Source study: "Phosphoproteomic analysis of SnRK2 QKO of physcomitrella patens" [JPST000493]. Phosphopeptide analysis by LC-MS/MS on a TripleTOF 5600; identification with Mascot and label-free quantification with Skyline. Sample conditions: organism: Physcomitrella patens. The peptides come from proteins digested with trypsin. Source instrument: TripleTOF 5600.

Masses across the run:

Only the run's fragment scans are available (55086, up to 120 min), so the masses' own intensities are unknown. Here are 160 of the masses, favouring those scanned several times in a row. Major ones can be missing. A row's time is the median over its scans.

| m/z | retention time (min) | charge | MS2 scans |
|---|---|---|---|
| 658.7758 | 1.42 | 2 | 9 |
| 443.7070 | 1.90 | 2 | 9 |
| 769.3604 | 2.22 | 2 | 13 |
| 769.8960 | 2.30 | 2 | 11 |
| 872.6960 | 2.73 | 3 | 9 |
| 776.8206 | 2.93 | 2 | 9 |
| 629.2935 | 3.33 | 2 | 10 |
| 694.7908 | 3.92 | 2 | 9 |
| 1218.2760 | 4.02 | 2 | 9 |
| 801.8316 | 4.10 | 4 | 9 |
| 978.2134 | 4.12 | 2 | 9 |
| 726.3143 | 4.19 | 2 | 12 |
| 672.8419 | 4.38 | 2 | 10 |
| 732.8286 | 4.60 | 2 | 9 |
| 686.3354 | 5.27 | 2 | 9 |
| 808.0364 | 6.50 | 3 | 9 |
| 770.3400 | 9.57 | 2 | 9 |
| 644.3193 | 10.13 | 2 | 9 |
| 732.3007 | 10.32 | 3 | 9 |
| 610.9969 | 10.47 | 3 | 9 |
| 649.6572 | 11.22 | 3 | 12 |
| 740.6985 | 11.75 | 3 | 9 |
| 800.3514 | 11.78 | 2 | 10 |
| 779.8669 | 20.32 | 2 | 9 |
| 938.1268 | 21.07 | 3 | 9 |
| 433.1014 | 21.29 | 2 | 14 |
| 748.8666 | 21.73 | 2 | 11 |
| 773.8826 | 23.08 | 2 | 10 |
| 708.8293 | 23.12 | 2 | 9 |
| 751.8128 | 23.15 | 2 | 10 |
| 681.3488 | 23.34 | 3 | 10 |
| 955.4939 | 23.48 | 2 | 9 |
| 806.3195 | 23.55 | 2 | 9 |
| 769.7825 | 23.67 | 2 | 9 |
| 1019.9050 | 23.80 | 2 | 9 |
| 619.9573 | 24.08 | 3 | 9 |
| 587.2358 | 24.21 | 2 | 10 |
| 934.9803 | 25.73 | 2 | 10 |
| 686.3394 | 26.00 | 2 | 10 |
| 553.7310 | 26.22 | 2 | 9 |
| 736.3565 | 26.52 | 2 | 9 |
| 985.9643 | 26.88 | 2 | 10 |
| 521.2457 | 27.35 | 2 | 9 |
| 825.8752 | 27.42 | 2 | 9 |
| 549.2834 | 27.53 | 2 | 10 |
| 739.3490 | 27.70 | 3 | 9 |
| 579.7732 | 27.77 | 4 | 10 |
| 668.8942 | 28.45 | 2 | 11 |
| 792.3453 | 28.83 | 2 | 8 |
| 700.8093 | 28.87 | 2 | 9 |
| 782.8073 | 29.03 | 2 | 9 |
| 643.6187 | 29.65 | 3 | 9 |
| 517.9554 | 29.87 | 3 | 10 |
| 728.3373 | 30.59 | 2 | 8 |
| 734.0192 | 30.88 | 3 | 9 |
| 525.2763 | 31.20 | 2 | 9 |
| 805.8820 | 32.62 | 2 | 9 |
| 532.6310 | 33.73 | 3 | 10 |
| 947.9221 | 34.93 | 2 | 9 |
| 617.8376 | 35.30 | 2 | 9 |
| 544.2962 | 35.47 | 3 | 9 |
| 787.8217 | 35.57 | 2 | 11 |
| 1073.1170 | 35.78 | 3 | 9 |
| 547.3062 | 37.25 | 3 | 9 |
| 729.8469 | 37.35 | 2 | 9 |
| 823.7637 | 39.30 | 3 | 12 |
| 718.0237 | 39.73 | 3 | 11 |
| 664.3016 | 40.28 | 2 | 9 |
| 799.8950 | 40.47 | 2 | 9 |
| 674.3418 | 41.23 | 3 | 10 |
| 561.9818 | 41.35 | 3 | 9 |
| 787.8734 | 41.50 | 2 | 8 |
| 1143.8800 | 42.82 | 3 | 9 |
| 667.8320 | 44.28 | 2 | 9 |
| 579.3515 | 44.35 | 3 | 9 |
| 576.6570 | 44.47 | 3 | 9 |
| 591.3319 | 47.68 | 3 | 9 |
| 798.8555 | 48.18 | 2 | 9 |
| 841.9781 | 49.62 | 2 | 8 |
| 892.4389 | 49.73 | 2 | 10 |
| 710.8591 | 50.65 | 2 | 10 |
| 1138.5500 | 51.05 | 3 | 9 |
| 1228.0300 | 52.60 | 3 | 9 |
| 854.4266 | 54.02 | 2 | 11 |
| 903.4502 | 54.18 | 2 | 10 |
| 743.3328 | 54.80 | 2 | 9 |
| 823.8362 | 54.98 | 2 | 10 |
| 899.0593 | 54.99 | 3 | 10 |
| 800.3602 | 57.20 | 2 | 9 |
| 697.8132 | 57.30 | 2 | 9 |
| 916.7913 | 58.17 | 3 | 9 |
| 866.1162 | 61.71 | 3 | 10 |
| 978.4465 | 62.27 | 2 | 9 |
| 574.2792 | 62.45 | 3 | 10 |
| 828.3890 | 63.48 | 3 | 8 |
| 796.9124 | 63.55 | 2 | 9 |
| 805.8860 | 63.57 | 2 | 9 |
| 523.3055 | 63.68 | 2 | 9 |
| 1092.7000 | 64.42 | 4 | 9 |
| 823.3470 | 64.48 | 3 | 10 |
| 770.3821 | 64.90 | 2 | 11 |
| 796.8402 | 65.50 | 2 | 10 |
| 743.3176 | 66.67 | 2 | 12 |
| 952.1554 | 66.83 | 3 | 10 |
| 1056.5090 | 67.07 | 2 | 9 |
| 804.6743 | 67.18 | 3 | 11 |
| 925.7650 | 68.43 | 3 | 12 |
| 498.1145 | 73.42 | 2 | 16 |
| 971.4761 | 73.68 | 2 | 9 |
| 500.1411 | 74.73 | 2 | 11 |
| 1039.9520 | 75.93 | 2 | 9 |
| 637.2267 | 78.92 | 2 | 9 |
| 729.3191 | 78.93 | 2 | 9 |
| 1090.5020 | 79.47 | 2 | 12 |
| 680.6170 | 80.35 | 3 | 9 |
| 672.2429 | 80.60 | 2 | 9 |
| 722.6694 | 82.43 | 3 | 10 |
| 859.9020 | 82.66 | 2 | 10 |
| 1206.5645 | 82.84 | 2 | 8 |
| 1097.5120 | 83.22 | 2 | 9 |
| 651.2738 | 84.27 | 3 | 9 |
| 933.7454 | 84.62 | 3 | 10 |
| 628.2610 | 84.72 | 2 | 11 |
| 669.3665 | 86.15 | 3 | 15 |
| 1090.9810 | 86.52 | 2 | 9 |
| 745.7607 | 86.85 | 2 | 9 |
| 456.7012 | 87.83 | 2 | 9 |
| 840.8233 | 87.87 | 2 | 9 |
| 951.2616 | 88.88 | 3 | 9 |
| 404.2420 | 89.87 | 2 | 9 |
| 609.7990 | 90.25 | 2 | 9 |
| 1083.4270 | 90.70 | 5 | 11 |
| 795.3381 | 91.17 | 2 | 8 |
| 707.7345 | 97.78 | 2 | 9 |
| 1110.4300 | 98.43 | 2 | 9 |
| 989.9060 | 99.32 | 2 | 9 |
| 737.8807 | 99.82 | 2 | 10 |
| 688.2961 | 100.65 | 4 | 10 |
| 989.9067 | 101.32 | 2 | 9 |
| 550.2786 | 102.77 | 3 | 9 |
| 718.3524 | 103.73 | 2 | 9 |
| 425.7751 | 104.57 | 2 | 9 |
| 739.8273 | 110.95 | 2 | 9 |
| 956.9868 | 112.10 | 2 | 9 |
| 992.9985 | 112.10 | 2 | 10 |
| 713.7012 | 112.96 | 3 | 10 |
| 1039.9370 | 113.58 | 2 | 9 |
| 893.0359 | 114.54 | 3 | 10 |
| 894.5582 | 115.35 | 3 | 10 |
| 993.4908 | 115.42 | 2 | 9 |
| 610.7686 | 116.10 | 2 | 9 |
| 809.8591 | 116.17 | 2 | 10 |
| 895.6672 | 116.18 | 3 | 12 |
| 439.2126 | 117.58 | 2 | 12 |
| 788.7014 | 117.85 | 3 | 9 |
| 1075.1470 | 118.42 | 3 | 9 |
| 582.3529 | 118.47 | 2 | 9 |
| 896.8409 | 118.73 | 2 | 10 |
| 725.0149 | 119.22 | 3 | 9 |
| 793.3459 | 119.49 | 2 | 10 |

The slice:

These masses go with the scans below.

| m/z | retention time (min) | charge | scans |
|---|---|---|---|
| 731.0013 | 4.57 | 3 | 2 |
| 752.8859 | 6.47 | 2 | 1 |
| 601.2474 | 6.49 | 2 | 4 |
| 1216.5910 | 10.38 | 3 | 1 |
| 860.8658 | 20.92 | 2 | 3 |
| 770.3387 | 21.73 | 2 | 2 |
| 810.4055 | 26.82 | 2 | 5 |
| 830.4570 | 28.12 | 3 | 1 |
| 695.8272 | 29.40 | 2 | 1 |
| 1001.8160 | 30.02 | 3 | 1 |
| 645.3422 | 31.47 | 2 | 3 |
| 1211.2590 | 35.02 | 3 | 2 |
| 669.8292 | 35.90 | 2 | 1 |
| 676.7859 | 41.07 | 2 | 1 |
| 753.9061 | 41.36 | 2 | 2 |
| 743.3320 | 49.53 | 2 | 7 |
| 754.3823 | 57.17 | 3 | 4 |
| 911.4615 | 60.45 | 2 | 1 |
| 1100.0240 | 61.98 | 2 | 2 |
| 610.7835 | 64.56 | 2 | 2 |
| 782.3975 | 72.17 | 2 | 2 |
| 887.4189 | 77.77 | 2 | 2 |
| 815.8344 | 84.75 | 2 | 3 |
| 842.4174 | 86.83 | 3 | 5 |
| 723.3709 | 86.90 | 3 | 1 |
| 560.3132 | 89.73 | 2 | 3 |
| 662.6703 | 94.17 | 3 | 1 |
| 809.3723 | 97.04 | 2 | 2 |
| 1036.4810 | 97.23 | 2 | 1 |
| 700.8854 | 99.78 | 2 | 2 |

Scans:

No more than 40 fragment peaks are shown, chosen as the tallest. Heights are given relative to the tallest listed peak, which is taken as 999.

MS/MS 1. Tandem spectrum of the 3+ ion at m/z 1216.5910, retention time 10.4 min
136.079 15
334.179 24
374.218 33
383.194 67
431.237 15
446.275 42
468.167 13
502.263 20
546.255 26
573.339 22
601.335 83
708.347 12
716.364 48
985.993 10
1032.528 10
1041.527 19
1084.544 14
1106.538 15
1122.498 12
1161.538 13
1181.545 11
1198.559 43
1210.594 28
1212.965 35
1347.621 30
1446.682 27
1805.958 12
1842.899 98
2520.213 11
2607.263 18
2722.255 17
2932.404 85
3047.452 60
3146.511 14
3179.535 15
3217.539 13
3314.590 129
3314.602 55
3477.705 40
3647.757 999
Proposed peptide: GIYPAVDPLDSTSTM[Oxidation]LQPWIVGEEHYETAQGVK
Estimated probability: 99%
What each peak is:
136.079 15 ?
334.179 24 b3
374.218 33 ?
383.194 67 int(PAVD)
431.237 15 b4
446.275 42 ?
468.167 13 ?
502.263 20 b5
546.255 26 ?
573.339 22 a6
601.335 83 b6
708.347 12 ?
716.364 48 b7
985.993 10 y17^2
1032.528 10 y9
1041.527 19 b10
1084.544 14 ?
1106.538 15 ?
1122.498 12 ?
1161.538 13 y10
1181.545 11 ?
1198.559 43 ?
1210.594 28 parent-18^3
1212.965 35 ?
1347.621 30 y12
1446.682 27 y13
1805.958 12 ?
1842.899 98 y16
2520.213 11 y22
2607.263 18 y23
2722.255 17 y24
2932.404 85 y26
3047.452 60 y27
3146.511 14 b28
3179.535 15 ?
3217.539 13 b29
3314.590 129 y30
3314.602 55 ?
3477.705 40 y31
3647.757 999 parent

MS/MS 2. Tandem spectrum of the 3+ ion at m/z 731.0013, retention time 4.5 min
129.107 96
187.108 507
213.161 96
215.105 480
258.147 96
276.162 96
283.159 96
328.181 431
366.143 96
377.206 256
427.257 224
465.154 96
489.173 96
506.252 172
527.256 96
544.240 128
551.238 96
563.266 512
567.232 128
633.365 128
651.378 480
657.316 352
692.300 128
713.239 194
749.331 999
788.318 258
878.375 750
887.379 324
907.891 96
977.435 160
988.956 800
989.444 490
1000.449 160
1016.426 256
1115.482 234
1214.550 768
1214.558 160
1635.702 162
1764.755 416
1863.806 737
Proposed peptide: DVLVEDREEEVEGEGETEK
Estimated probability: 99%
What each peak is:
129.107 96 ?
187.108 507 a2
213.161 96 int(VL)
215.105 480 b2
258.147 96 y2-18
276.162 96 ?
283.159 96 ?
328.181 431 b3
366.143 96 ?
377.206 256 y3
427.257 224 b4
465.154 96 ?
489.173 96 ?
506.252 172 y4
527.256 96 ?
544.240 128 int(REEE)
551.238 96 ?
563.266 512 y5
567.232 128 ?
633.365 128 ?
651.378 480 ?
657.316 352 b11^2
692.300 128 y6
713.239 194 ?
749.331 999 y7
788.318 258 ?
878.375 750 y8
887.379 324 ?
907.891 96 b16^2
977.435 160 y9
988.956 800 y17^2
989.444 490 ?
1000.449 160 ?
1016.426 256 ?
1115.482 234 ?
1214.550 768 b10
1214.558 160 ?
1635.702 162 y14
1764.755 416 y15
1863.806 737 y16

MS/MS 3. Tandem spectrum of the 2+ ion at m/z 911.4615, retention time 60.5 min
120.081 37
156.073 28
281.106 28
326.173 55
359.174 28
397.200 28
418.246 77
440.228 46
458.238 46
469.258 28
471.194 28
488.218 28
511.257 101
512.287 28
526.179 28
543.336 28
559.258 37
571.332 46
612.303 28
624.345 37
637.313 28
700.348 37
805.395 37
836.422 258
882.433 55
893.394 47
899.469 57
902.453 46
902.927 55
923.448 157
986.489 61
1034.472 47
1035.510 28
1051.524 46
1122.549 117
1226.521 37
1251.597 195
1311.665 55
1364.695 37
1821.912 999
Proposed peptide: MVVLQAEQSYLNEAAR
Estimated probability: 80%
Close rivals: MVVQLAEQSYLNEAAR (10%)
These differ by one swap of neighbours.
What each peak is, assuming the first:
120.081 37 ?
156.073 28 ?
281.106 28 ?
326.173 55 ?
359.174 28 ?
397.200 28 ?
418.246 77 ?
440.228 46 ?
458.238 46 ?
469.258 28 ?
471.194 28 ?
488.218 28 ?
511.257 101 ?
512.287 28 ?
526.179 28 ?
543.336 28 a5
559.258 37 ?
571.332 46 b5
612.303 28 ?
624.345 37 b6-18
637.313 28 ?
700.348 37 ?
805.395 37 ?
836.422 258 y7
882.433 55 b8-17
893.394 47 ?
899.469 57 b8
902.453 46 parent-18^2
902.927 55 ?
923.448 157 y8
986.489 61 b9
1034.472 47 y9-17
1035.510 28 ?
1051.524 46 y9
1122.549 117 ?
1226.521 37 ?
1251.597 195 y11
1311.665 55 ?
1364.695 37 ?
1821.912 999 parent

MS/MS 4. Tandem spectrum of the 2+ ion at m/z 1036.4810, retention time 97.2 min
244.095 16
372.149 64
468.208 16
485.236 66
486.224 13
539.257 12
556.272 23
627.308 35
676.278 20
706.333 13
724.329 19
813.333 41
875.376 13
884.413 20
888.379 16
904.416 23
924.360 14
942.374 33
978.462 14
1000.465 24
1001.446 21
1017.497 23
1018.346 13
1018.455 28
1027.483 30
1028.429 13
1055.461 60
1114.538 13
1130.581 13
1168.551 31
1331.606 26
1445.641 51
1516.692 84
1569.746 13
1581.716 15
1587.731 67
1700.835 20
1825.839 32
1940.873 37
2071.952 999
Proposed peptide: NEQLAANYLLEHANDEDL
Estimated probability: 99%
What each peak is:
244.095 16 b2
372.149 64 b3
468.208 16 b4-17
485.236 66 b4
486.224 13 ?
539.257 12 ?
556.272 23 b5
627.308 35 b6
676.278 20 y6
706.333 13 ?
724.329 19 b7-17
813.333 41 y7
875.376 13 ?
884.413 20 ?
888.379 16 ?
904.416 23 b8
924.360 14 y8-18
942.374 33 y8
978.462 14 ?
1000.465 24 b9-17
1001.446 21 ?
1017.497 23 b9
1018.346 13 ?
1018.455 28 ?
1027.483 30 parent-18^2
1028.429 13 ?
1055.461 60 y9
1114.538 13 ?
1130.581 13 b10
1168.551 31 y10
1331.606 26 y11
1445.641 51 y12
1516.692 84 y13
1569.746 13 ?
1581.716 15 ?
1587.731 67 y14
1700.835 20 y15
1825.839 32 b16
1940.873 37 b17
2071.952 999 parent

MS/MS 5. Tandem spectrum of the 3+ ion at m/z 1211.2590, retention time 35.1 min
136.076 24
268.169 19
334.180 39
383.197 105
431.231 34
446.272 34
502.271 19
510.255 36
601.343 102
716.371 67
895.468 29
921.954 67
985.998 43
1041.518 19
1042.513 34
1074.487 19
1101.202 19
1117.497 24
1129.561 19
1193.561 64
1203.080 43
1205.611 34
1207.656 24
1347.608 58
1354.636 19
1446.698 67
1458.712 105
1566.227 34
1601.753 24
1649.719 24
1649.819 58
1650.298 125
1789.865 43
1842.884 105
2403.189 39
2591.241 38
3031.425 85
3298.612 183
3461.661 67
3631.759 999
Against scan 1, the neutral mass is about 16.00 Da lighter. Recurring here: that scan's b5, b6, b7, b10, y12, y13, y16 and y17^2. Moved by the same mass: that scan's y23 to 2591.241, y27 to 3031.425, y30 to 3298.612, y31 to 3461.661.
Proposed peptide: GIYPAVDPLDSTSTMLQPWIVGEEHYETAQGVK
Estimated probability: 90%
What each peak is:
136.076 24 Y immonium
268.169 19 int(PAV)
334.180 39 b3
383.197 105 int(PAVD)
431.231 34 b4
446.272 34 ?
502.271 19 b5
510.255 36 ?
601.343 102 b6
716.371 67 b7
895.468 29 y8
921.954 67 y16^2
985.998 43 y17^2
1041.518 19 b10
1042.513 34 y18^2
1074.487 19 ?
1101.202 19 ?
1117.497 24 ?
1129.561 19 ?
1193.561 64 y21-17^2
1203.080 43 ?
1205.611 34 parent-17^3
1207.656 24 ?
1347.608 58 y12
1354.636 19 ?
1446.698 67 y13
1458.712 105 y26^2
1566.227 34 ?
1601.753 24 ?
1649.719 24 ?
1649.819 58 y30^2
1650.298 125 ?
1789.865 43 b17
1842.884 105 y16
2403.189 39 y21
2591.241 38 y23
3031.425 85 y27
3298.612 183 y30
3461.661 67 y31
3631.759 999 ?

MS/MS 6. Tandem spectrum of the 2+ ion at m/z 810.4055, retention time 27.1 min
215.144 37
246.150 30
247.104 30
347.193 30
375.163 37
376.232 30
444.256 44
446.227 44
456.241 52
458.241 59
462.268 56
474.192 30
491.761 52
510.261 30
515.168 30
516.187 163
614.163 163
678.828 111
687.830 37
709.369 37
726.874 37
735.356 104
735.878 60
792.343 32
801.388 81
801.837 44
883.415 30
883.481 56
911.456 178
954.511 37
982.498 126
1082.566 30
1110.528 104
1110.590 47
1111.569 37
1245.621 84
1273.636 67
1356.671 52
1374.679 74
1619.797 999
Proposed peptide: ERATPEQVAQYTLN
Estimated probability: 90%
What each peak is:
215.144 37 ?
246.150 30 y2
247.104 30 ?
347.193 30 y3
375.163 37 ?
376.232 30 ?
444.256 44 ?
446.227 44 ?
456.241 52 b8^2
458.241 59 b4
462.268 56 ?
474.192 30 ?
491.761 52 b9^2
510.261 30 y4
515.168 30 ?
516.187 163 ?
614.163 163 ?
678.828 111 b12-18^2
687.830 37 b12^2
709.369 37 y6
726.874 37 ?
735.356 104 ?
735.878 60 b13-17^2
792.343 32 ?
801.388 81 parent-18^2
801.837 44 ?
883.415 30 ?
883.481 56 ?
911.456 178 b8
954.511 37 a9
982.498 126 b9
1082.566 30 ?
1110.528 104 ?
1110.590 47 ?
1111.569 37 ?
1245.621 84 y11-18
1273.636 67 b11
1356.671 52 b12-18
1374.679 74 b12
1619.797 999 ?

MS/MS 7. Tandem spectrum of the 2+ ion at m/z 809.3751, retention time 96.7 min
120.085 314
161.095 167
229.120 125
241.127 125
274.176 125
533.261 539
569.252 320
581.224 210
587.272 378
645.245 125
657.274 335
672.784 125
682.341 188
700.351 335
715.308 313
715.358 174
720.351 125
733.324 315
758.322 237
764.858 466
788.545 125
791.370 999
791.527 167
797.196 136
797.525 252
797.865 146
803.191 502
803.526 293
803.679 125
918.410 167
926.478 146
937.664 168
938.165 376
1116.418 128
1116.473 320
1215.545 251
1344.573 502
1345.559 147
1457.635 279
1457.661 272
Proposed peptide: DLQTEIDDGEVEIAA
Estimated probability: 99%
What each peak is:
120.085 314 ?
161.095 167 y2
229.120 125 b2
241.127 125 ?
274.176 125 y3
533.261 539 ?
569.252 320 b5-18
581.224 210 ?
587.272 378 b5
645.245 125 ?
657.274 335 ?
672.784 125 ?
682.341 188 b6-18
700.351 335 b6
715.308 313 ?
715.358 174 ?
720.351 125 ?
733.324 315 ?
758.322 237 ?
764.858 466 ?
788.545 125 ?
791.370 999 ?
791.527 167 ?
797.196 136 ?
797.525 252 ?
797.865 146 ?
803.191 502 ?
803.526 293 ?
803.679 125 ?
918.410 167 y9
926.478 146 ?
937.664 168 ?
938.165 376 ?
1116.418 128 ?
1116.473 320 b10
1215.545 251 b11
1344.573 502 b12
1345.559 147 ?
1457.635 279 ?
1457.661 272 b13

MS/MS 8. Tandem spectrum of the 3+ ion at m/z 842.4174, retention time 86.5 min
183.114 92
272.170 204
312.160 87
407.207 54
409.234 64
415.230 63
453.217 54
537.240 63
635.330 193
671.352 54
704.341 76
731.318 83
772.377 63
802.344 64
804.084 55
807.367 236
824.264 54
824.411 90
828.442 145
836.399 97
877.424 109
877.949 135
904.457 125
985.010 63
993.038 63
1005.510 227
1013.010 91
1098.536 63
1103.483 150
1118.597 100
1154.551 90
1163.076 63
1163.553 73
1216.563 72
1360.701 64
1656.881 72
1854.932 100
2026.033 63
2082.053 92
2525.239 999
Proposed peptide: VTENGGLTPVVNQLTSLS[Phospho]PEHPR
Estimated probability: 98%
What each peak is:
183.114 92 b2-18
272.170 204 y2
312.160 87 b3-18
407.207 54 ?
409.234 64 y3
415.230 63 ?
453.217 54 ?
537.240 63 ?
635.330 193 y5
671.352 54 ?
704.341 76 y6-98
731.318 83 ?
772.377 63 b8
802.344 64 ?
804.084 55 ?
807.367 236 ?
824.264 54 ?
824.411 90 ?
828.442 145 y15-98^2
836.399 97 parent-18^3
877.424 109 y15^2
877.949 135 ?
904.457 125 y8-98
985.010 63 ?
993.038 63 ?
1005.510 227 y9-98
1013.010 91 y18^2
1098.536 63 y20^2
1103.483 150 y9
1118.597 100 y10-98
1154.551 90 y21-17^2
1163.076 63 y21^2
1163.553 73 ?
1216.563 72 y10
1360.701 64 y12-98
1656.881 72 ?
1854.932 100 y16
2026.033 63 ?
2082.053 92 y19
2525.239 999 parent

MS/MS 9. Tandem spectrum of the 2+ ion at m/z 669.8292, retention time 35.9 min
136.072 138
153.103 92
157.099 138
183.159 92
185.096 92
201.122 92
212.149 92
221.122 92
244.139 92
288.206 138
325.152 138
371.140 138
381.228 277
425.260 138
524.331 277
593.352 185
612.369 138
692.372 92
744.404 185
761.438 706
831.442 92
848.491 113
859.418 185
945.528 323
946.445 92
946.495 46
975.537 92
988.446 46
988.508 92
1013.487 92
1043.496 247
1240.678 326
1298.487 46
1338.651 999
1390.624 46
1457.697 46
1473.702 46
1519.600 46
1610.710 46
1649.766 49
Proposed peptide: [Gln->pyro-Glu]-QIAPSPAS[Phospho]VHLR
Estimated probability: 95%
What each peak is:
136.072 138 ?
153.103 92 ?
157.099 138 ?
183.159 92 ?
185.096 92 ?
201.122 92 ?
212.149 92 ?
221.122 92 ?
244.139 92 ?
288.206 138 y2
325.152 138 ?
371.140 138 ?
381.228 277 y7-98^2
425.260 138 y3
524.331 277 y4
593.352 185 y5-98
612.369 138 ?
692.372 92 ?
744.404 185 ?
761.438 706 y7-98
831.442 92 ?
848.491 113 ?
859.418 185 y7
945.528 323 y9-98
946.445 92 y8
946.495 46 ?
975.537 92 ?
988.446 46 ?
988.508 92 ?
1013.487 92 ?
1043.496 247 y9
1240.678 326 ?
1298.487 46 ?
1338.651 999 parent
1390.624 46 ?
1457.697 46 ?
1473.702 46 ?
1519.600 46 ?
1610.710 46 ?
1649.766 49 ?

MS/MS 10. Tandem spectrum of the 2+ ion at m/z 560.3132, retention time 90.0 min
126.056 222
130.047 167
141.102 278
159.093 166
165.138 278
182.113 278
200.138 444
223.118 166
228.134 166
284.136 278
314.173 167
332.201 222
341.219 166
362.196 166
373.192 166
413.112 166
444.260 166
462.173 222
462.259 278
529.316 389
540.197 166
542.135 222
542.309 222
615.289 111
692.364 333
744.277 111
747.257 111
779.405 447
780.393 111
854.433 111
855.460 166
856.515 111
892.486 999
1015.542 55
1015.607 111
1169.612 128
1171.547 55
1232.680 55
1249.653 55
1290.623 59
Proposed peptide: NLLSYPWVK
Estimated probability: 98%
What each peak is:
126.056 222 ?
130.047 167 ?
141.102 278 ?
159.093 166 W immonium
165.138 278 ?
182.113 278 ?
200.138 444 a2
223.118 166 ?
228.134 166 b2
284.136 278 ?
314.173 167 ?
332.201 222 ?
341.219 166 b3
362.196 166 ?
373.192 166 ?
413.112 166 ?
444.260 166 ?
462.173 222 ?
462.259 278 ?
529.316 389 y4
540.197 166 ?
542.135 222 ?
542.309 222 ?
615.289 111 ?
692.364 333 y5
744.277 111 ?
747.257 111 ?
779.405 447 y6
780.393 111 ?
854.433 111 ?
855.460 166 ?
856.515 111 ?
892.486 999 y7
1015.542 55 ?
1015.607 111 ?
1169.612 128 ?
1171.547 55 ?
1232.680 55 ?
1249.653 55 ?
1290.623 59 ?

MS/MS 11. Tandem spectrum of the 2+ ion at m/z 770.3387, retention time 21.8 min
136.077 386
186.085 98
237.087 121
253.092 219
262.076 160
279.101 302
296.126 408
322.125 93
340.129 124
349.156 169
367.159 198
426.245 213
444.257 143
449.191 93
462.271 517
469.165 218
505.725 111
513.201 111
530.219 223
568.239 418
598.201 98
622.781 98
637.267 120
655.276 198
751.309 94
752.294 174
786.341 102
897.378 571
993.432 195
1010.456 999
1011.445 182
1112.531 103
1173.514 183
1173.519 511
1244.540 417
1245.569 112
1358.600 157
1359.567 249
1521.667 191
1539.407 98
Proposed peptide: DHSEVSNQLYANY
Estimated probability: 99%
What each peak is:
136.077 386 Y immonium
186.085 98 ?
237.087 121 ?
253.092 219 b2
262.076 160 ?
279.101 302 y2-17
296.126 408 y2
322.125 93 ?
340.129 124 b3
349.156 169 ?
367.159 198 y3
426.245 213 ?
444.257 143 ?
449.191 93 b8^2
462.271 517 ?
469.165 218 b4
505.725 111 b9^2
513.201 111 y4-17
530.219 223 y4
568.239 418 b5
598.201 98 ?
622.781 98 b11^2
637.267 120 b6-18
655.276 198 b6
751.309 94 b7-18
752.294 174 b7-17
786.341 102 ?
897.378 571 b8
993.432 195 b9-17
1010.456 999 b9
1011.445 182 ?
1112.531 103 ?
1173.514 183 ?
1173.519 511 b10
1244.540 417 b11
1245.569 112 ?
1358.600 157 b12
1359.567 249 ?
1521.667 191 ?
1539.407 98 ?

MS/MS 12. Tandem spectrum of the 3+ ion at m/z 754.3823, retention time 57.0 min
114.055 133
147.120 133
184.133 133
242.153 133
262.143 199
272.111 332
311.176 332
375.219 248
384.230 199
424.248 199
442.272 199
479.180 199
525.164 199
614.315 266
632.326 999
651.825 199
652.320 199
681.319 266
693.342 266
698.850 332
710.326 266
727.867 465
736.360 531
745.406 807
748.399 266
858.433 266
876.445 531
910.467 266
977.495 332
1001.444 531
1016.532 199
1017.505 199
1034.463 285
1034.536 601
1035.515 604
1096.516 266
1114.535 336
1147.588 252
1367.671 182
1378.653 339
Proposed peptide: AVASISAGNDDLIGTMIADAIDK
Estimated probability: 99%
What each peak is:
114.055 133 ?
147.120 133 ?
184.133 133 ?
242.153 133 b3
262.143 199 y2
272.111 332 ?
311.176 332 b4-18
375.219 248 y3
384.230 199 ?
424.248 199 b5-18
442.272 199 b5
479.180 199 ?
525.164 199 ?
614.315 266 y6-18
632.326 999 y6
651.825 199 ?
652.320 199 ?
681.319 266 ?
693.342 266 ?
698.850 332 ?
710.326 266 ?
727.867 465 ?
736.360 531 ?
745.406 807 y7
748.399 266 ?
858.433 266 y8-18
876.445 531 y8
910.467 266 ?
977.495 332 y9
1001.444 531 b11
1016.532 199 ?
1017.505 199 y10-17
1034.463 285 ?
1034.536 601 y10
1035.515 604 ?
1096.516 266 b12-18
1114.535 336 b12
1147.588 252 y11
1367.671 182 b15-18
1378.653 339 ?

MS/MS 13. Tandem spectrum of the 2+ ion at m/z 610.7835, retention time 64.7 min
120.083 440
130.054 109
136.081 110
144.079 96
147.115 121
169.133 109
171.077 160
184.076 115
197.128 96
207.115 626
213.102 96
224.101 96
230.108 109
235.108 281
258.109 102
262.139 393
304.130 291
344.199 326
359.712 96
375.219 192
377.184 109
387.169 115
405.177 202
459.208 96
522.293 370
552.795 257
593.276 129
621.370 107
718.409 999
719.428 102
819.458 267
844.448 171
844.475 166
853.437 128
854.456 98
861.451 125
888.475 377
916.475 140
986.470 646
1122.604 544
Proposed peptide: SFS[Phospho]TPVFIDK
Estimated probability: 95%
What each peak is:
120.083 440 F immonium
130.054 109 ?
136.081 110 ?
144.079 96 ?
147.115 121 y1
169.133 109 int(PV-28)
171.077 160 ?
184.076 115 ?
197.128 96 int(PV)
207.115 626 a2
213.102 96 ?
224.101 96 ?
230.108 109 ?
235.108 281 b2
258.109 102 ?
262.139 393 y2
304.130 291 b3-98
344.199 326 int(PVF)
359.712 96 y6^2
375.219 192 y3
377.184 109 ?
387.169 115 ?
405.177 202 b4-98
459.208 96 ?
522.293 370 y4
552.795 257 ?
593.276 129 ?
621.370 107 y5
718.409 999 y6
719.428 102 ?
819.458 267 y7
844.448 171 ?
844.475 166 ?
853.437 128 ?
854.456 98 ?
861.451 125 b8-98
888.475 377 y8-98
916.475 140 ?
986.470 646 y8
1122.604 544 ?

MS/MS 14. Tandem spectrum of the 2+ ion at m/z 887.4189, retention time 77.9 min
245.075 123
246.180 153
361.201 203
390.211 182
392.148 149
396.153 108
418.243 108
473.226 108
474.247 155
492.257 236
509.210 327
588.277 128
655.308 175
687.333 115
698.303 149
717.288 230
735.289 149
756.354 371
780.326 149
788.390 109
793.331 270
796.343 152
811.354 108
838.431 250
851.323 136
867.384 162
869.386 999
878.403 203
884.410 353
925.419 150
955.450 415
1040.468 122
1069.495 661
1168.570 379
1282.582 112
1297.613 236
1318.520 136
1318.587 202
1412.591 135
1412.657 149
Proposed peptide: LTFDEVNAQTYMDVK
Estimated probability: 99%
What each peak is:
245.075 123 int(DE)
246.180 153 y2
361.201 203 y3
390.211 182 ?
392.148 149 ?
396.153 108 ?
418.243 108 ?
473.226 108 ?
474.247 155 y4-18
492.257 236 y4
509.210 327 ?
588.277 128 b5-18
655.308 175 y5
687.333 115 b6-18
698.303 149 y12-17^2
717.288 230 ?
735.289 149 ?
756.354 371 y6
780.326 149 ?
788.390 109 ?
793.331 270 ?
796.343 152 ?
811.354 108 ?
838.431 250 ?
851.323 136 ?
867.384 162 y7-17
869.386 999 ?
878.403 203 parent-18^2
884.410 353 y7
925.419 150 ?
955.450 415 y8
1040.468 122 ?
1069.495 661 y9
1168.570 379 y10
1282.582 112 b11
1297.613 236 y11
1318.520 136 ?
1318.587 202 ?
1412.591 135 ?
1412.657 149 y12

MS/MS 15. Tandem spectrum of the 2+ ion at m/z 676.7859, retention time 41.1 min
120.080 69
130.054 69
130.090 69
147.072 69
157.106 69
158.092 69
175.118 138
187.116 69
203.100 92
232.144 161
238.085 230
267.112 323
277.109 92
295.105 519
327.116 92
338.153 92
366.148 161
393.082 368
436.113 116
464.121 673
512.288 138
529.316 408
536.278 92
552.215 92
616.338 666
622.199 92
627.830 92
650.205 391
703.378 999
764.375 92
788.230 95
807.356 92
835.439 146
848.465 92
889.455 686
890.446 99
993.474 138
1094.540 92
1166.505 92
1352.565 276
Proposed peptide: [Gln->pyro-Glu]-QGS[Phospho]GAWSSPSLGR
Estimated probability: 99%
What each peak is:
120.080 69 ?
130.054 69 ?
130.090 69 ?
147.072 69 ?
157.106 69 ?
158.092 69 y1-17
175.118 138 y1
187.116 69 ?
203.100 92 ?
232.144 161 y2
238.085 230 b3-98
267.112 323 ?
277.109 92 ?
295.105 519 b4-98
327.116 92 ?
338.153 92 ?
366.148 161 b5-98
393.082 368 b4
436.113 116 ?
464.121 673 b5
512.288 138 y5-17
529.316 408 y5
536.278 92 ?
552.215 92 b6-98
616.338 666 y6
622.199 92 ?
627.830 92 ?
650.205 391 b6
703.378 999 y7
764.375 92 ?
788.230 95 ?
807.356 92 ?
835.439 146 ?
848.465 92 ?
889.455 686 y8
890.446 99 ?
993.474 138 ?
1094.540 92 ?
1166.505 92 y11-18
1352.565 276 parent

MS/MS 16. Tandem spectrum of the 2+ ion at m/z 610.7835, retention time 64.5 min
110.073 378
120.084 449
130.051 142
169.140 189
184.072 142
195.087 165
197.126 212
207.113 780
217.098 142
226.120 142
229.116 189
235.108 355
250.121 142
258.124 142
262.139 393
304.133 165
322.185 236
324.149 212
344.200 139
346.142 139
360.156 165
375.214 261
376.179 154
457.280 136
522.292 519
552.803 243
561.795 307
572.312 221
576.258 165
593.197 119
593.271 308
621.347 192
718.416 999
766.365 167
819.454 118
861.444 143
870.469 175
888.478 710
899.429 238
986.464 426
Same precursor as scan 13 and at about the same time. Shared peaks include scan 13's b2, y2, y4, y6, y7 and y8.
Proposed peptide: SFS[Phospho]TPVFIDK
Estimated probability: 60%
Close rivals: SFST[Phospho]PVFIDK (40%)
Positional isomers that this scan does not fully resolve.
What each peak is, assuming the first:
110.073 378 ?
120.084 449 F immonium
130.051 142 ?
169.140 189 ?
184.072 142 ?
195.087 165 ?
197.126 212 int(PV)
207.113 780 a2
217.098 142 b2-18
226.120 142 ?
229.116 189 ?
235.108 355 b2
250.121 142 ?
258.124 142 ?
262.139 393 y2
304.133 165 b3-98
322.185 236 ?
324.149 212 ?
344.200 139 int(PVF)
346.142 139 ?
360.156 165 ?
375.214 261 ?
376.179 154 ?
457.280 136 int(PVFI)
522.292 519 y4
552.803 243 ?
561.795 307 parent-98^2
572.312 221 int(PVFID)
576.258 165 ?
593.197 119 ?
593.271 308 ?
621.347 192 ?
718.416 999 y6
766.365 167 ?
819.454 118 y7
861.444 143 b8-98
870.469 175 ?
888.478 710 y8-98
899.429 238 ?
986.464 426 y8

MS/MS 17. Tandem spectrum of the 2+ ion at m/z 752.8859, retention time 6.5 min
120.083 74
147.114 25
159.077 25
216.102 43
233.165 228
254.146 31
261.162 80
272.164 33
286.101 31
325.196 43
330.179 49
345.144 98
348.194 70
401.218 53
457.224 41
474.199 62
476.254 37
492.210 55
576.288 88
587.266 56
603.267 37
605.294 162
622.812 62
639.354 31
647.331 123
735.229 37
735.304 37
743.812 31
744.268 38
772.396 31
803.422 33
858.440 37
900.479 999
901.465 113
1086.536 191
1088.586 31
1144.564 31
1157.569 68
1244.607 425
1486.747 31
Proposed peptide: FISAGEPGVASQVDK
Estimated probability: 99%
What each peak is:
120.083 74 F immonium
147.114 25 y1
159.077 25 int(SA)
216.102 43 ?
233.165 228 a2
254.146 31 ?
261.162 80 b2
272.164 33 ?
286.101 31 ?
325.196 43 ?
330.179 49 b3-18
345.144 98 int(SAGE)
348.194 70 b3
401.218 53 b4-18
457.224 41 ?
474.199 62 ?
476.254 37 b5
492.210 55 ?
576.288 88 y5
587.266 56 ?
603.267 37 ?
605.294 162 b6
622.812 62 y13^2
639.354 31 ?
647.331 123 y6
735.229 37 ?
735.304 37 ?
743.812 31 ?
744.268 38 ?
772.396 31 ?
803.422 33 y8
858.440 37 b9
900.479 999 y9
901.465 113 ?
1086.536 191 y11
1088.586 31 ?
1144.564 31 b12
1157.569 68 y12
1244.607 425 y13
1486.747 31 ?

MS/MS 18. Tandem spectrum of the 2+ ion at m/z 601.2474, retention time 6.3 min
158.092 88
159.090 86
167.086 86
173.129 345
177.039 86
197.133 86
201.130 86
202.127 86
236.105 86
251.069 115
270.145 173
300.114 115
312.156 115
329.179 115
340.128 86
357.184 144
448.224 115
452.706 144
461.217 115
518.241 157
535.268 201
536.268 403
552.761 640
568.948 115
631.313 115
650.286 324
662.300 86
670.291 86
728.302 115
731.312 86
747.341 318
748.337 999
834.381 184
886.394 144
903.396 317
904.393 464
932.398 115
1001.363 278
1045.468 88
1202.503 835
Proposed peptide: SLS[Phospho]SPDSSWR
Estimated probability: 90%
What each peak is:
158.092 88 y1-17
159.090 86 W immonium
167.086 86 ?
173.129 345 a2
177.039 86 ?
197.133 86 ?
201.130 86 ?
202.127 86 ?
236.105 86 ?
251.069 115 ?
270.145 173 b3-98
300.114 115 ?
312.156 115 ?
329.179 115 ?
340.128 86 a3
357.184 144 b4-98
448.224 115 y3
452.706 144 ?
461.217 115 ?
518.241 157 y4-17
535.268 201 y4
536.268 403 ?
552.761 640 ?
568.948 115 ?
631.313 115 ?
650.286 324 y5
662.300 86 ?
670.291 86 ?
728.302 115 ?
731.312 86 ?
747.341 318 y6
748.337 999 ?
834.381 184 y7
886.394 144 ?
903.396 317 y8-98
904.393 464 ?
932.398 115 ?
1001.363 278 y8
1045.468 88 ?
1202.503 835 ?

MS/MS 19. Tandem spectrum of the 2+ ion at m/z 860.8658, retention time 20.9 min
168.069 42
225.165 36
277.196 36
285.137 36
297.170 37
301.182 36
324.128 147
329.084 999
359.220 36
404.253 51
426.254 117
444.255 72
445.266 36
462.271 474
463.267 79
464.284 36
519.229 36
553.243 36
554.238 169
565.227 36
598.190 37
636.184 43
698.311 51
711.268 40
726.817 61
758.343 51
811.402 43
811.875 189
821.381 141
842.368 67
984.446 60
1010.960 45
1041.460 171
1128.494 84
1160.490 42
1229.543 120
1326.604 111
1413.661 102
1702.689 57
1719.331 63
Proposed peptide: GLGS[Phospho]PTSGYGMNDASVK
Estimated probability: 99%
What each peak is:
168.069 42 ?
225.165 36 ?
277.196 36 ?
285.137 36 ?
297.170 37 ?
301.182 36 ?
324.128 147 ?
329.084 999 ?
359.220 36 ?
404.253 51 y4
426.254 117 ?
444.255 72 ?
445.266 36 ?
462.271 474 ?
463.267 79 ?
464.284 36 ?
519.229 36 ?
553.243 36 ?
554.238 169 ?
565.227 36 ?
598.190 37 ?
636.184 43 ?
698.311 51 y14-98^2
711.268 40 ?
726.817 61 y15-98^2
758.343 51 ?
811.402 43 ?
811.875 189 parent-98^2
821.381 141 y8
842.368 67 ?
984.446 60 y9
1010.960 45 ?
1041.460 171 y10
1128.494 84 y11
1160.490 42 ?
1229.543 120 y12
1326.604 111 y13
1413.661 102 ?
1702.689 57 ?
1719.331 63 ?

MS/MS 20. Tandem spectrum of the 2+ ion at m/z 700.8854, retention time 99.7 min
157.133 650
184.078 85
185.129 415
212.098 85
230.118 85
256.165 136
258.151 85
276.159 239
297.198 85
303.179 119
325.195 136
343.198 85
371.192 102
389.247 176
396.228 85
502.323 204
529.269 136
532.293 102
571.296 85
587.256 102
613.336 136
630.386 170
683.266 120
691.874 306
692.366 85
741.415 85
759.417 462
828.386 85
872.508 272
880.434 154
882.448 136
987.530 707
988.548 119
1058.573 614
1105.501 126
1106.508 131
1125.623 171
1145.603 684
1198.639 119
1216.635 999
Proposed peptide: ALASADLEQLLEK
Estimated probability: 99%
What each peak is:
157.133 650 a2
184.078 85 ?
185.129 415 b2
212.098 85 ?
230.118 85 ?
256.165 136 b3
258.151 85 ?
276.159 239 y2
297.198 85 ?
303.179 119 ?
325.195 136 ?
343.198 85 b4
371.192 102 int(LEQ)
389.247 176 y3
396.228 85 b5-18
502.323 204 y4
529.269 136 b6
532.293 102 ?
571.296 85 ?
587.256 102 ?
613.336 136 ?
630.386 170 y5
683.266 120 ?
691.874 306 parent-18^2
692.366 85 parent-17^2
741.415 85 y6-18
759.417 462 y6
828.386 85 ?
872.508 272 y7
880.434 154 ?
882.448 136 ?
987.530 707 y8
988.548 119 ?
1058.573 614 y9
1105.501 126 ?
1106.508 131 ?
1125.623 171 b11
1145.603 684 y10
1198.639 119 y11-18
1216.635 999 y11

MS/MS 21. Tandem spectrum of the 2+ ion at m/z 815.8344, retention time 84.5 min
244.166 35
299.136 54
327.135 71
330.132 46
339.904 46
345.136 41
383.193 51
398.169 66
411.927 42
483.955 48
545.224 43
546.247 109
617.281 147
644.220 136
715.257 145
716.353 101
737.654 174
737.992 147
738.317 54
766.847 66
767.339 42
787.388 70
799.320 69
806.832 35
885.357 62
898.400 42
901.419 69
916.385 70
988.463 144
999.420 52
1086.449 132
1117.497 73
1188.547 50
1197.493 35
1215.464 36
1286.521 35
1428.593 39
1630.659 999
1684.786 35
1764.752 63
Proposed peptide: ESGAAESNAVAGGMGS[Phospho]R
Estimated probability: 90%
What each peak is:
244.166 35 ?
299.136 54 ?
327.135 71 b4-18
330.132 46 ?
339.904 46 ?
345.136 41 b4
383.193 51 ?
398.169 66 b5-18
411.927 42 ?
483.955 48 ?
545.224 43 b6
546.247 109 y6-98
617.281 147 y7-98
644.220 136 y6
715.257 145 y7
716.353 101 y8-98
737.654 174 ?
737.992 147 ?
738.317 54 ?
766.847 66 parent-98^2
767.339 42 ?
787.388 70 y9-98
799.320 69 b9-18
806.832 35 parent-18^2
885.357 62 y9
898.400 42 b10-18
901.419 69 y10-98
916.385 70 b10
988.463 144 y11-98
999.420 52 y10
1086.449 132 y11
1117.497 73 y12-98
1188.547 50 y13-98
1197.493 35 y12-18
1215.464 36 y12
1286.521 35 y13
1428.593 39 ?
1630.659 999 ?
1684.786 35 ?
1764.752 63 ?

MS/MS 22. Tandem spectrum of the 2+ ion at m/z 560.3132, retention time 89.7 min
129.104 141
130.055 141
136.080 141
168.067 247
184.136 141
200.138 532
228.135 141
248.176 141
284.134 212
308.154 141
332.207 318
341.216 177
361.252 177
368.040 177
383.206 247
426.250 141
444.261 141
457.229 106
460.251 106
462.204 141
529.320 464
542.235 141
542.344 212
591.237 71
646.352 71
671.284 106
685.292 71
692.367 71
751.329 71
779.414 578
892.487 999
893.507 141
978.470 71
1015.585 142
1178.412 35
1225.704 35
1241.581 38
The same precursor as scan 10 and at about the same time. The peaks in common include scan 10's b2, b3, y4, y5, y6 and y7.
Proposed peptide: NLLSYPWVK
Estimated probability: 98%
What each peak is:
129.104 141 y1-18
130.055 141 ?
136.080 141 ?
168.067 247 ?
184.136 141 ?
200.138 532 a2
228.135 141 b2
248.176 141 ?
284.134 212 ?
308.154 141 ?
332.207 318 ?
341.216 177 b3
361.252 177 ?
368.040 177 ?
383.206 247 int(PWV)
426.250 141 ?
444.261 141 ?
457.229 106 ?
460.251 106 ?
462.204 141 ?
529.320 464 y4
542.235 141 ?
542.344 212 ?
591.237 71 ?
646.352 71 ?
671.284 106 ?
685.292 71 ?
692.367 71 y5
751.329 71 ?
779.414 578 y6
892.487 999 y7
893.507 141 ?
978.470 71 ?
1015.585 142 ?
1178.412 35 ?
1225.704 35 ?
1241.581 38 ?

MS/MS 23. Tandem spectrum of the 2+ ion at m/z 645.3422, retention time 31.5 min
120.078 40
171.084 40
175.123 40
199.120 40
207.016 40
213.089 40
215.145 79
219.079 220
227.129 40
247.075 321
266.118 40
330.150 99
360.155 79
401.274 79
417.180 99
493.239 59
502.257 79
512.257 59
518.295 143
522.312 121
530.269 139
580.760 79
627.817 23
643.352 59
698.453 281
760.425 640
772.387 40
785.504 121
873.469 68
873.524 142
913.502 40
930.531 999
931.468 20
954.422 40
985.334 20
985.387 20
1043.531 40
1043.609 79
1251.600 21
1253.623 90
Proposed peptide: DMIGILEETIR
Estimated probability: 99%
What each peak is:
120.078 40 ?
171.084 40 ?
175.123 40 ?
199.120 40 ?
207.016 40 ?
213.089 40 ?
215.145 79 ?
219.079 220 a2
227.129 40 ?
247.075 321 b2
266.118 40 ?
330.150 99 ?
360.155 79 b3
401.274 79 ?
417.180 99 b4
493.239 59 ?
502.257 79 ?
512.257 59 b5-18
518.295 143 y4
522.312 121 y9^2
530.269 139 b5
580.760 79 ?
627.817 23 ?
643.352 59 b6
698.453 281 ?
760.425 640 y6
772.387 40 b7
785.504 121 ?
873.469 68 ?
873.524 142 ?
913.502 40 y8-17
930.531 999 y8
931.468 20 ?
954.422 40 ?
985.334 20 ?
985.387 20 ?
1043.531 40 ?
1043.609 79 y9
1251.600 21 ?
1253.623 90 ?

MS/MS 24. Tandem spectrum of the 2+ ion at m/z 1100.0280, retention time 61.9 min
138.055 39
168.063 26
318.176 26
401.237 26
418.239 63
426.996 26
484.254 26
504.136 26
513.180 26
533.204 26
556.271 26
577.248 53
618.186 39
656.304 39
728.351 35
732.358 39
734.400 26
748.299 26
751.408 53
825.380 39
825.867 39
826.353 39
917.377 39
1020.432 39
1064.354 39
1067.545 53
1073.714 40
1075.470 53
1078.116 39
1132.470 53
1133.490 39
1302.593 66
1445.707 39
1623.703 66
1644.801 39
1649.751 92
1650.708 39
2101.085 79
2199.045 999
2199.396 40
Proposed peptide: LNQQATLQGLGSASLVS[Phospho]M[Oxidation]ER
Estimated probability: 75%
Close rivals: LNQQATLQGLGSAS[Phospho]LVSM[Oxidation]ER (10%)
Positional isomers that this scan does not fully resolve.
What each peak is, assuming the first:
138.055 39 ?
168.063 26 ?
318.176 26 ?
401.237 26 ?
418.239 63 ?
426.996 26 ?
484.254 26 b4
504.136 26 ?
513.180 26 ?
533.204 26 ?
556.271 26 ?
577.248 53 ?
618.186 39 y4
656.304 39 ?
728.351 35 ?
732.358 39 y6-98
734.400 26 ?
748.299 26 ?
751.408 53 b7-18
825.380 39 ?
825.867 39 ?
826.353 39 ?
917.377 39 y7
1020.432 39 ?
1064.354 39 ?
1067.545 53 ?
1073.714 40 ?
1075.470 53 y9
1078.116 39 ?
1132.470 53 y10
1133.490 39 ?
1302.593 66 y12
1445.707 39 ?
1623.703 66 ?
1644.801 39 ?
1649.751 92 ?
1650.708 39 ?
2101.085 79 ?
2199.045 999 parent
2199.396 40 ?

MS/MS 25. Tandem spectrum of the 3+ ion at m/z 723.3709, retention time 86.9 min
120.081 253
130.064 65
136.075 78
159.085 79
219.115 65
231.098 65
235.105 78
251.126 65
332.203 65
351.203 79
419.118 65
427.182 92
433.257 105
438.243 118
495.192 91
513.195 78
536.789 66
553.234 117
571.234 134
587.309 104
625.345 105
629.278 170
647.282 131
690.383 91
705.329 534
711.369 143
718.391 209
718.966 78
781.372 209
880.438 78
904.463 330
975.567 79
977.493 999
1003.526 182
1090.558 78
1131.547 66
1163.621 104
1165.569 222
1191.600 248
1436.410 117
Proposed peptide: LYRPSTWVSTPVDDISFGK
Estimated probability: 99%
What each peak is:
120.081 253 F immonium
130.064 65 ?
136.075 78 Y immonium
159.085 79 ?
219.115 65 ?
231.098 65 ?
235.105 78 int(SF)
251.126 65 ?
332.203 65 ?
351.203 79 y3
419.118 65 ?
427.182 92 int(PVDD)
433.257 105 b3
438.243 118 y4
495.192 91 ?
513.195 78 ?
536.789 66 b9-18^2
553.234 117 ?
571.234 134 ?
587.309 104 b10-18^2
625.345 105 ?
629.278 170 ?
647.282 131 ?
690.383 91 ?
705.329 534 ?
711.369 143 ?
718.391 209 b6
718.966 78 ?
781.372 209 y7
880.438 78 y8
904.463 330 b7
975.567 79 ?
977.493 999 y9
1003.526 182 b8
1090.558 78 b9
1131.547 66 ?
1163.621 104 a10
1165.569 222 y11
1191.600 248 b10
1436.410 117 ?

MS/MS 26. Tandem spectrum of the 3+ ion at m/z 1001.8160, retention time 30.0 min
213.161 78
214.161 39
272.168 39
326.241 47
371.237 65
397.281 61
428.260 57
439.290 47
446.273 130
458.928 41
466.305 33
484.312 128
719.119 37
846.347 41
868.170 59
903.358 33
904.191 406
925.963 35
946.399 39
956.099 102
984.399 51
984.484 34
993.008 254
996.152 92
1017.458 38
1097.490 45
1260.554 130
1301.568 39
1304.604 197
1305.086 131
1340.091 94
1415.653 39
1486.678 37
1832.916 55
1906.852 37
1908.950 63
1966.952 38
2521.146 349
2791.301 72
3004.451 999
Proposed peptide: LVLASPETATDADYAAIEGVIGHEYFHN
Estimated probability: 90%
What each peak is:
213.161 78 b2
214.161 39 ?
272.168 39 ?
326.241 47 b3
371.237 65 ?
397.281 61 b4
428.260 57 ?
439.290 47 ?
446.273 130 ?
458.928 41 ?
466.305 33 b5-18
484.312 128 b5
719.119 37 ?
846.347 41 y6
868.170 59 ?
903.358 33 y7
904.191 406 ?
925.963 35 ?
946.399 39 ?
956.099 102 ?
984.399 51 ?
984.484 34 ?
993.008 254 ?
996.152 92 parent-17^3
1017.458 38 ?
1097.490 45 y9-18
1260.554 130 y23^2
1301.568 39 y11
1304.604 197 ?
1305.086 131 ?
1340.091 94 ?
1415.653 39 ?
1486.678 37 ?
1832.916 55 ?
1906.852 37 ?
1908.950 63 ?
1966.952 38 ?
2521.146 349 ?
2791.301 72 y26
3004.451 999 ?

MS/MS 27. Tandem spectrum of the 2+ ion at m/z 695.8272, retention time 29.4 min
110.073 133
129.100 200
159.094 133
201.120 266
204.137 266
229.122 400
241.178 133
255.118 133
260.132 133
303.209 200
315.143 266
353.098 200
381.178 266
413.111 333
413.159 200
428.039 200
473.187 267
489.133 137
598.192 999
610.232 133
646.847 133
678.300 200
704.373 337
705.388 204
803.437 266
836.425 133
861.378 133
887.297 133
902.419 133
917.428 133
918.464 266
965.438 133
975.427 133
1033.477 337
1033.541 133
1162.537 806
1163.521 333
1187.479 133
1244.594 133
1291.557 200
Proposed peptide: VEEDDVWSQVGK
Estimated probability: 99%
What each peak is:
110.073 133 ?
129.100 200 ?
159.094 133 W immonium
201.120 266 a2
204.137 266 y2
229.122 400 b2
241.178 133 ?
255.118 133 ?
260.132 133 ?
303.209 200 ?
315.143 266 ?
353.098 200 ?
381.178 266 ?
413.111 333 ?
413.159 200 ?
428.039 200 ?
473.187 267 b4
489.133 137 ?
598.192 999 ?
610.232 133 ?
646.847 133 ?
678.300 200 ?
704.373 337 y6
705.388 204 ?
803.437 266 y7
836.425 133 ?
861.378 133 ?
887.297 133 ?
902.419 133 ?
917.428 133 ?
918.464 266 y8
965.438 133 ?
975.427 133 ?
1033.477 337 y9
1033.541 133 ?
1162.537 806 y10
1163.521 333 ?
1187.479 133 ?
1244.594 133 ?
1291.557 200 y11

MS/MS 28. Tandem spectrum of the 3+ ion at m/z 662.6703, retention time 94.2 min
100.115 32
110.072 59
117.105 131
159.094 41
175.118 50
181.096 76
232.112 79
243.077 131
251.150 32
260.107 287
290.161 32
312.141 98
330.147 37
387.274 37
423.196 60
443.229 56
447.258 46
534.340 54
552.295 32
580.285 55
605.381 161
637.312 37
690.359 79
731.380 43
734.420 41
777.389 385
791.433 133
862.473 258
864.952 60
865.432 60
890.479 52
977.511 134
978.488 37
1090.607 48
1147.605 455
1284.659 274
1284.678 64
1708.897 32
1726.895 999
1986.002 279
Proposed peptide: VC[Carbamidomethyl]PTMLHGLDAGEAFIVR
Estimated probability: 99%
What each peak is:
100.115 32 ?
110.072 59 H immonium
117.105 131 ?
159.094 41 ?
175.118 50 y1
181.096 76 ?
232.112 79 a2
243.077 131 ?
251.150 32 int(LH)
260.107 287 b2
290.161 32 ?
312.141 98 int(PTM-18)
330.147 37 int(PTM)
387.274 37 y3
423.196 60 int(HGLD)
443.229 56 int(PTML)
447.258 46 ?
534.340 54 y4
552.295 32 ?
580.285 55 ?
605.381 161 y5
637.312 37 int(PTMLHG)
690.359 79 ?
731.380 43 ?
734.420 41 y6
777.389 385 ?
791.433 133 y7
862.473 258 y8
864.952 60 ?
865.432 60 ?
890.479 52 ?
977.511 134 y9
978.488 37 ?
1090.607 48 y10
1147.605 455 y11
1284.659 274 ?
1284.678 64 y12
1708.897 32 y16-18
1726.895 999 y16
1986.002 279 parent

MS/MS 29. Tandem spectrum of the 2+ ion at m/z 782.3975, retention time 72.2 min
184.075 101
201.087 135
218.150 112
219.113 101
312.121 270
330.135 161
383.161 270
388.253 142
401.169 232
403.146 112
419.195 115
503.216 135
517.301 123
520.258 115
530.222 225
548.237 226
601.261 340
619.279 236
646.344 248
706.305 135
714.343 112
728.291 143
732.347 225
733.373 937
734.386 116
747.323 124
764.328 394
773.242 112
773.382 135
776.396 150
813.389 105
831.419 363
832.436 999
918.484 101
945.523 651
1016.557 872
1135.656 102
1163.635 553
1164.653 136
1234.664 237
Proposed peptide: EAEAFALVSEEGIAK
Estimated probability: 99%
What each peak is:
184.075 101 ?
201.087 135 b2
218.150 112 y2
219.113 101 int(AF)
312.121 270 b3-18
330.135 161 b3
383.161 270 b4-18
388.253 142 y4
401.169 232 b4
403.146 112 int(SEEG)
419.195 115 int(AEAF)
503.216 135 ?
517.301 123 y5
520.258 115 ?
530.222 225 b5-18
548.237 226 b5
601.261 340 b6-18
619.279 236 b6
646.344 248 y6
706.305 135 ?
714.343 112 b7-18
728.291 143 ?
732.347 225 b7
733.373 937 y7
734.386 116 ?
747.323 124 ?
764.328 394 ?
773.242 112 ?
773.382 135 parent-18^2
776.396 150 ?
813.389 105 ?
831.419 363 b8
832.436 999 y8
918.484 101 ?
945.523 651 y9
1016.557 872 y10
1135.656 102 ?
1163.635 553 y11
1164.653 136 ?
1234.664 237 y12

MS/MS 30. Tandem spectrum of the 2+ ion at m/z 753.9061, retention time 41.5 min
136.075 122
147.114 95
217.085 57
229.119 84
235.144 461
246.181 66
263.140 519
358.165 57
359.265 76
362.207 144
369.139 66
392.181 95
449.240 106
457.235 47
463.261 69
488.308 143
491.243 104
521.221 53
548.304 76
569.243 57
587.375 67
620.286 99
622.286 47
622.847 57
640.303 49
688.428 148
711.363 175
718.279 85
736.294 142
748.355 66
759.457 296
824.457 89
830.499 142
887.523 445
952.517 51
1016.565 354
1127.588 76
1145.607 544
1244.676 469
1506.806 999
Proposed peptide: VYVEEGAATVELVK
Estimated probability: 99%
What each peak is:
136.075 122 Y immonium
147.114 95 y1
217.085 57 ?
229.119 84 int(VE)
235.144 461 a2
246.181 66 y2
263.140 519 b2
358.165 57 ?
359.265 76 y3
362.207 144 b3
369.139 66 ?
392.181 95 int(YVE)
449.240 106 ?
457.235 47 ?
463.261 69 ?
488.308 143 y4
491.243 104 b4
521.221 53 int(YVEE)
548.304 76 ?
569.243 57 ?
587.375 67 y5
620.286 99 b5
622.286 47 ?
622.847 57 y12^2
640.303 49 ?
688.428 148 y6
711.363 175 ?
718.279 85 ?
736.294 142 ?
748.355 66 b7
759.457 296 y7
824.457 89 ?
830.499 142 y8
887.523 445 y9
952.517 51 ?
1016.565 354 y10
1127.588 76 y11-18
1145.607 544 y11
1244.676 469 y12
1506.806 999 parent

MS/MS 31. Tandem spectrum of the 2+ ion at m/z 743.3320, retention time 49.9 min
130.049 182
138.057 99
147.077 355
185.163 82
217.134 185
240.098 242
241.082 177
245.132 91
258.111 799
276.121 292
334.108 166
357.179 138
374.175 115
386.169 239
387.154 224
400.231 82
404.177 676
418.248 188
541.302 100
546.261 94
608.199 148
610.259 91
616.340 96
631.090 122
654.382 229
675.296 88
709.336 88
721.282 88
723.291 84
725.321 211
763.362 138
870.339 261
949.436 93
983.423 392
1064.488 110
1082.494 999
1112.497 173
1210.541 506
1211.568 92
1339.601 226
Proposed peptide: LMEYGEM[Oxidation]LVQEQ
Estimated probability: 99%
What each peak is:
130.049 182 y1-17
138.057 99 ?
147.077 355 y1
185.163 82 ?
217.134 185 a2
240.098 242 ?
241.082 177 ?
245.132 91 b2
258.111 799 y2-18
276.121 292 y2
334.108 166 int(GEM[Oxidation])
357.179 138 int(VQE)
374.175 115 b3
386.169 239 y3-18
387.154 224 y3-17
400.231 82 ?
404.177 676 y3
418.248 188 ?
541.302 100 ?
546.261 94 ?
608.199 148 ?
610.259 91 ?
616.340 96 y5
631.090 122 ?
654.382 229 ?
675.296 88 ?
709.336 88 ?
721.282 88 ?
723.291 84 b6
725.321 211 ?
763.362 138 y6
870.339 261 b7
949.436 93 y8
983.423 392 b8
1064.488 110 b9-18
1082.494 999 b9
1112.497 173 y9
1210.541 506 b10
1211.568 92 ?
1339.601 226 b11

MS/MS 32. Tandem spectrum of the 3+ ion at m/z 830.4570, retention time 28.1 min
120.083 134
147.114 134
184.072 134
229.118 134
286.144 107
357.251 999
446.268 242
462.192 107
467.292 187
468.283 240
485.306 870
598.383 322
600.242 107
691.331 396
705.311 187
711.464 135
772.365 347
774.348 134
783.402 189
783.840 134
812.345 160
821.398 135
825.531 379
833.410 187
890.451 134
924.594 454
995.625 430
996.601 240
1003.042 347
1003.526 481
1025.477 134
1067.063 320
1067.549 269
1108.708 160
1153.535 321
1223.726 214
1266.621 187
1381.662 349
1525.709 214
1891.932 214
Proposed peptide: FGQELAHGANAGLDIAVNLLQPIK
Estimated probability: 99%
What each peak is:
120.083 134 F immonium
147.114 134 y1
184.072 134 ?
229.118 134 int(LD)
286.144 107 ?
357.251 999 y3
446.268 242 ?
462.192 107 b4
467.292 187 ?
468.283 240 y4-17
485.306 870 y4
598.383 322 y5
600.242 107 ?
691.331 396 b14^2
705.311 187 ?
711.464 135 y6
772.365 347 ?
774.348 134 ?
783.402 189 b16^2
783.840 134 ?
812.345 160 ?
821.398 135 ?
825.531 379 y7
833.410 187 ?
890.451 134 ?
924.594 454 y8
995.625 430 y9
996.601 240 ?
1003.042 347 b20^2
1003.526 481 ?
1025.477 134 b10
1067.063 320 b21^2
1067.549 269 ?
1108.708 160 y10
1153.535 321 b12
1223.726 214 y11
1266.621 187 b13
1381.662 349 b14
1525.709 214 ?
1891.932 214 b19

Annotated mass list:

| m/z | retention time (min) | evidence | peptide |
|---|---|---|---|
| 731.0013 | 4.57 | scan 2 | DVLVEDREEEVEGEGETEK |
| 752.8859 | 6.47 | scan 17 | FISAGEPGVASQVDK |
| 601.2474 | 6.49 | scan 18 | SLS[Phospho]SPDSSWR |
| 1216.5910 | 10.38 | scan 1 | GIYPAVDPLDSTSTM[Oxidation]LQPWIVGEEHYETAQGVK |
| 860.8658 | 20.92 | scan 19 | GLGS[Phospho]PTSGYGMNDASVK |
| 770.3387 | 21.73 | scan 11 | DHSEVSNQLYANY |
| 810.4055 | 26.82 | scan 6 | ERATPEQVAQYTLN |
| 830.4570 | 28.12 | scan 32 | FGQELAHGANAGLDIAVNLLQPIK |
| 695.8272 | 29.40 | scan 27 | VEEDDVWSQVGK |
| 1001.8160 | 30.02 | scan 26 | LVLASPETATDADYAAIEGVIGHEYFHN |
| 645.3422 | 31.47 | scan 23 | DMIGILEETIR |
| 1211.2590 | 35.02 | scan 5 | GIYPAVDPLDSTSTMLQPWIVGEEHYETAQGVK |
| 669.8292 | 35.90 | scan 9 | [Gln->pyro-Glu]-QIAPSPAS[Phospho]VHLR |
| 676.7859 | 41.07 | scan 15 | [Gln->pyro-Glu]-QGS[Phospho]GAWSSPSLGR |
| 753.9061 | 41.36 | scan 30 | VYVEEGAATVELVK |
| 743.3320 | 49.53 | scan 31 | LMEYGEM[Oxidation]LVQEQ |
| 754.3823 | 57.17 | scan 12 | AVASISAGNDDLIGTMIADAIDK |
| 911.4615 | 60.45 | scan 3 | MVVLQAEQSYLNEAAR (uncertain) |
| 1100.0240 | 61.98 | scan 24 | LNQQATLQGLGSASLVS[Phospho]M[Oxidation]ER (site uncertain) |
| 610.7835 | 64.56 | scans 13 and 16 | SFS[Phospho]TPVFIDK |
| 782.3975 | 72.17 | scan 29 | EAEAFALVSEEGIAK |
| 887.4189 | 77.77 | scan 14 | LTFDEVNAQTYMDVK |
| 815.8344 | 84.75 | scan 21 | ESGAAESNAVAGGMGS[Phospho]R |
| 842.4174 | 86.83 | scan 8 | VTENGGLTPVVNQLTSLS[Phospho]PEHPR |
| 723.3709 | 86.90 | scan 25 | LYRPSTWVSTPVDDISFGK |
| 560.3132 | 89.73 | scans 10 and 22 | NLLSYPWVK |
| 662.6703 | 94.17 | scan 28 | VC[Carbamidomethyl]PTMLHGLDAGEAFIVR |
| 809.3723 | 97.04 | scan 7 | DLQTEIDDGEVEIAA |
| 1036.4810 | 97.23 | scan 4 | NEQLAANYLLEHANDEDL |
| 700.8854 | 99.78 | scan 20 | ALASADLEQLLEK |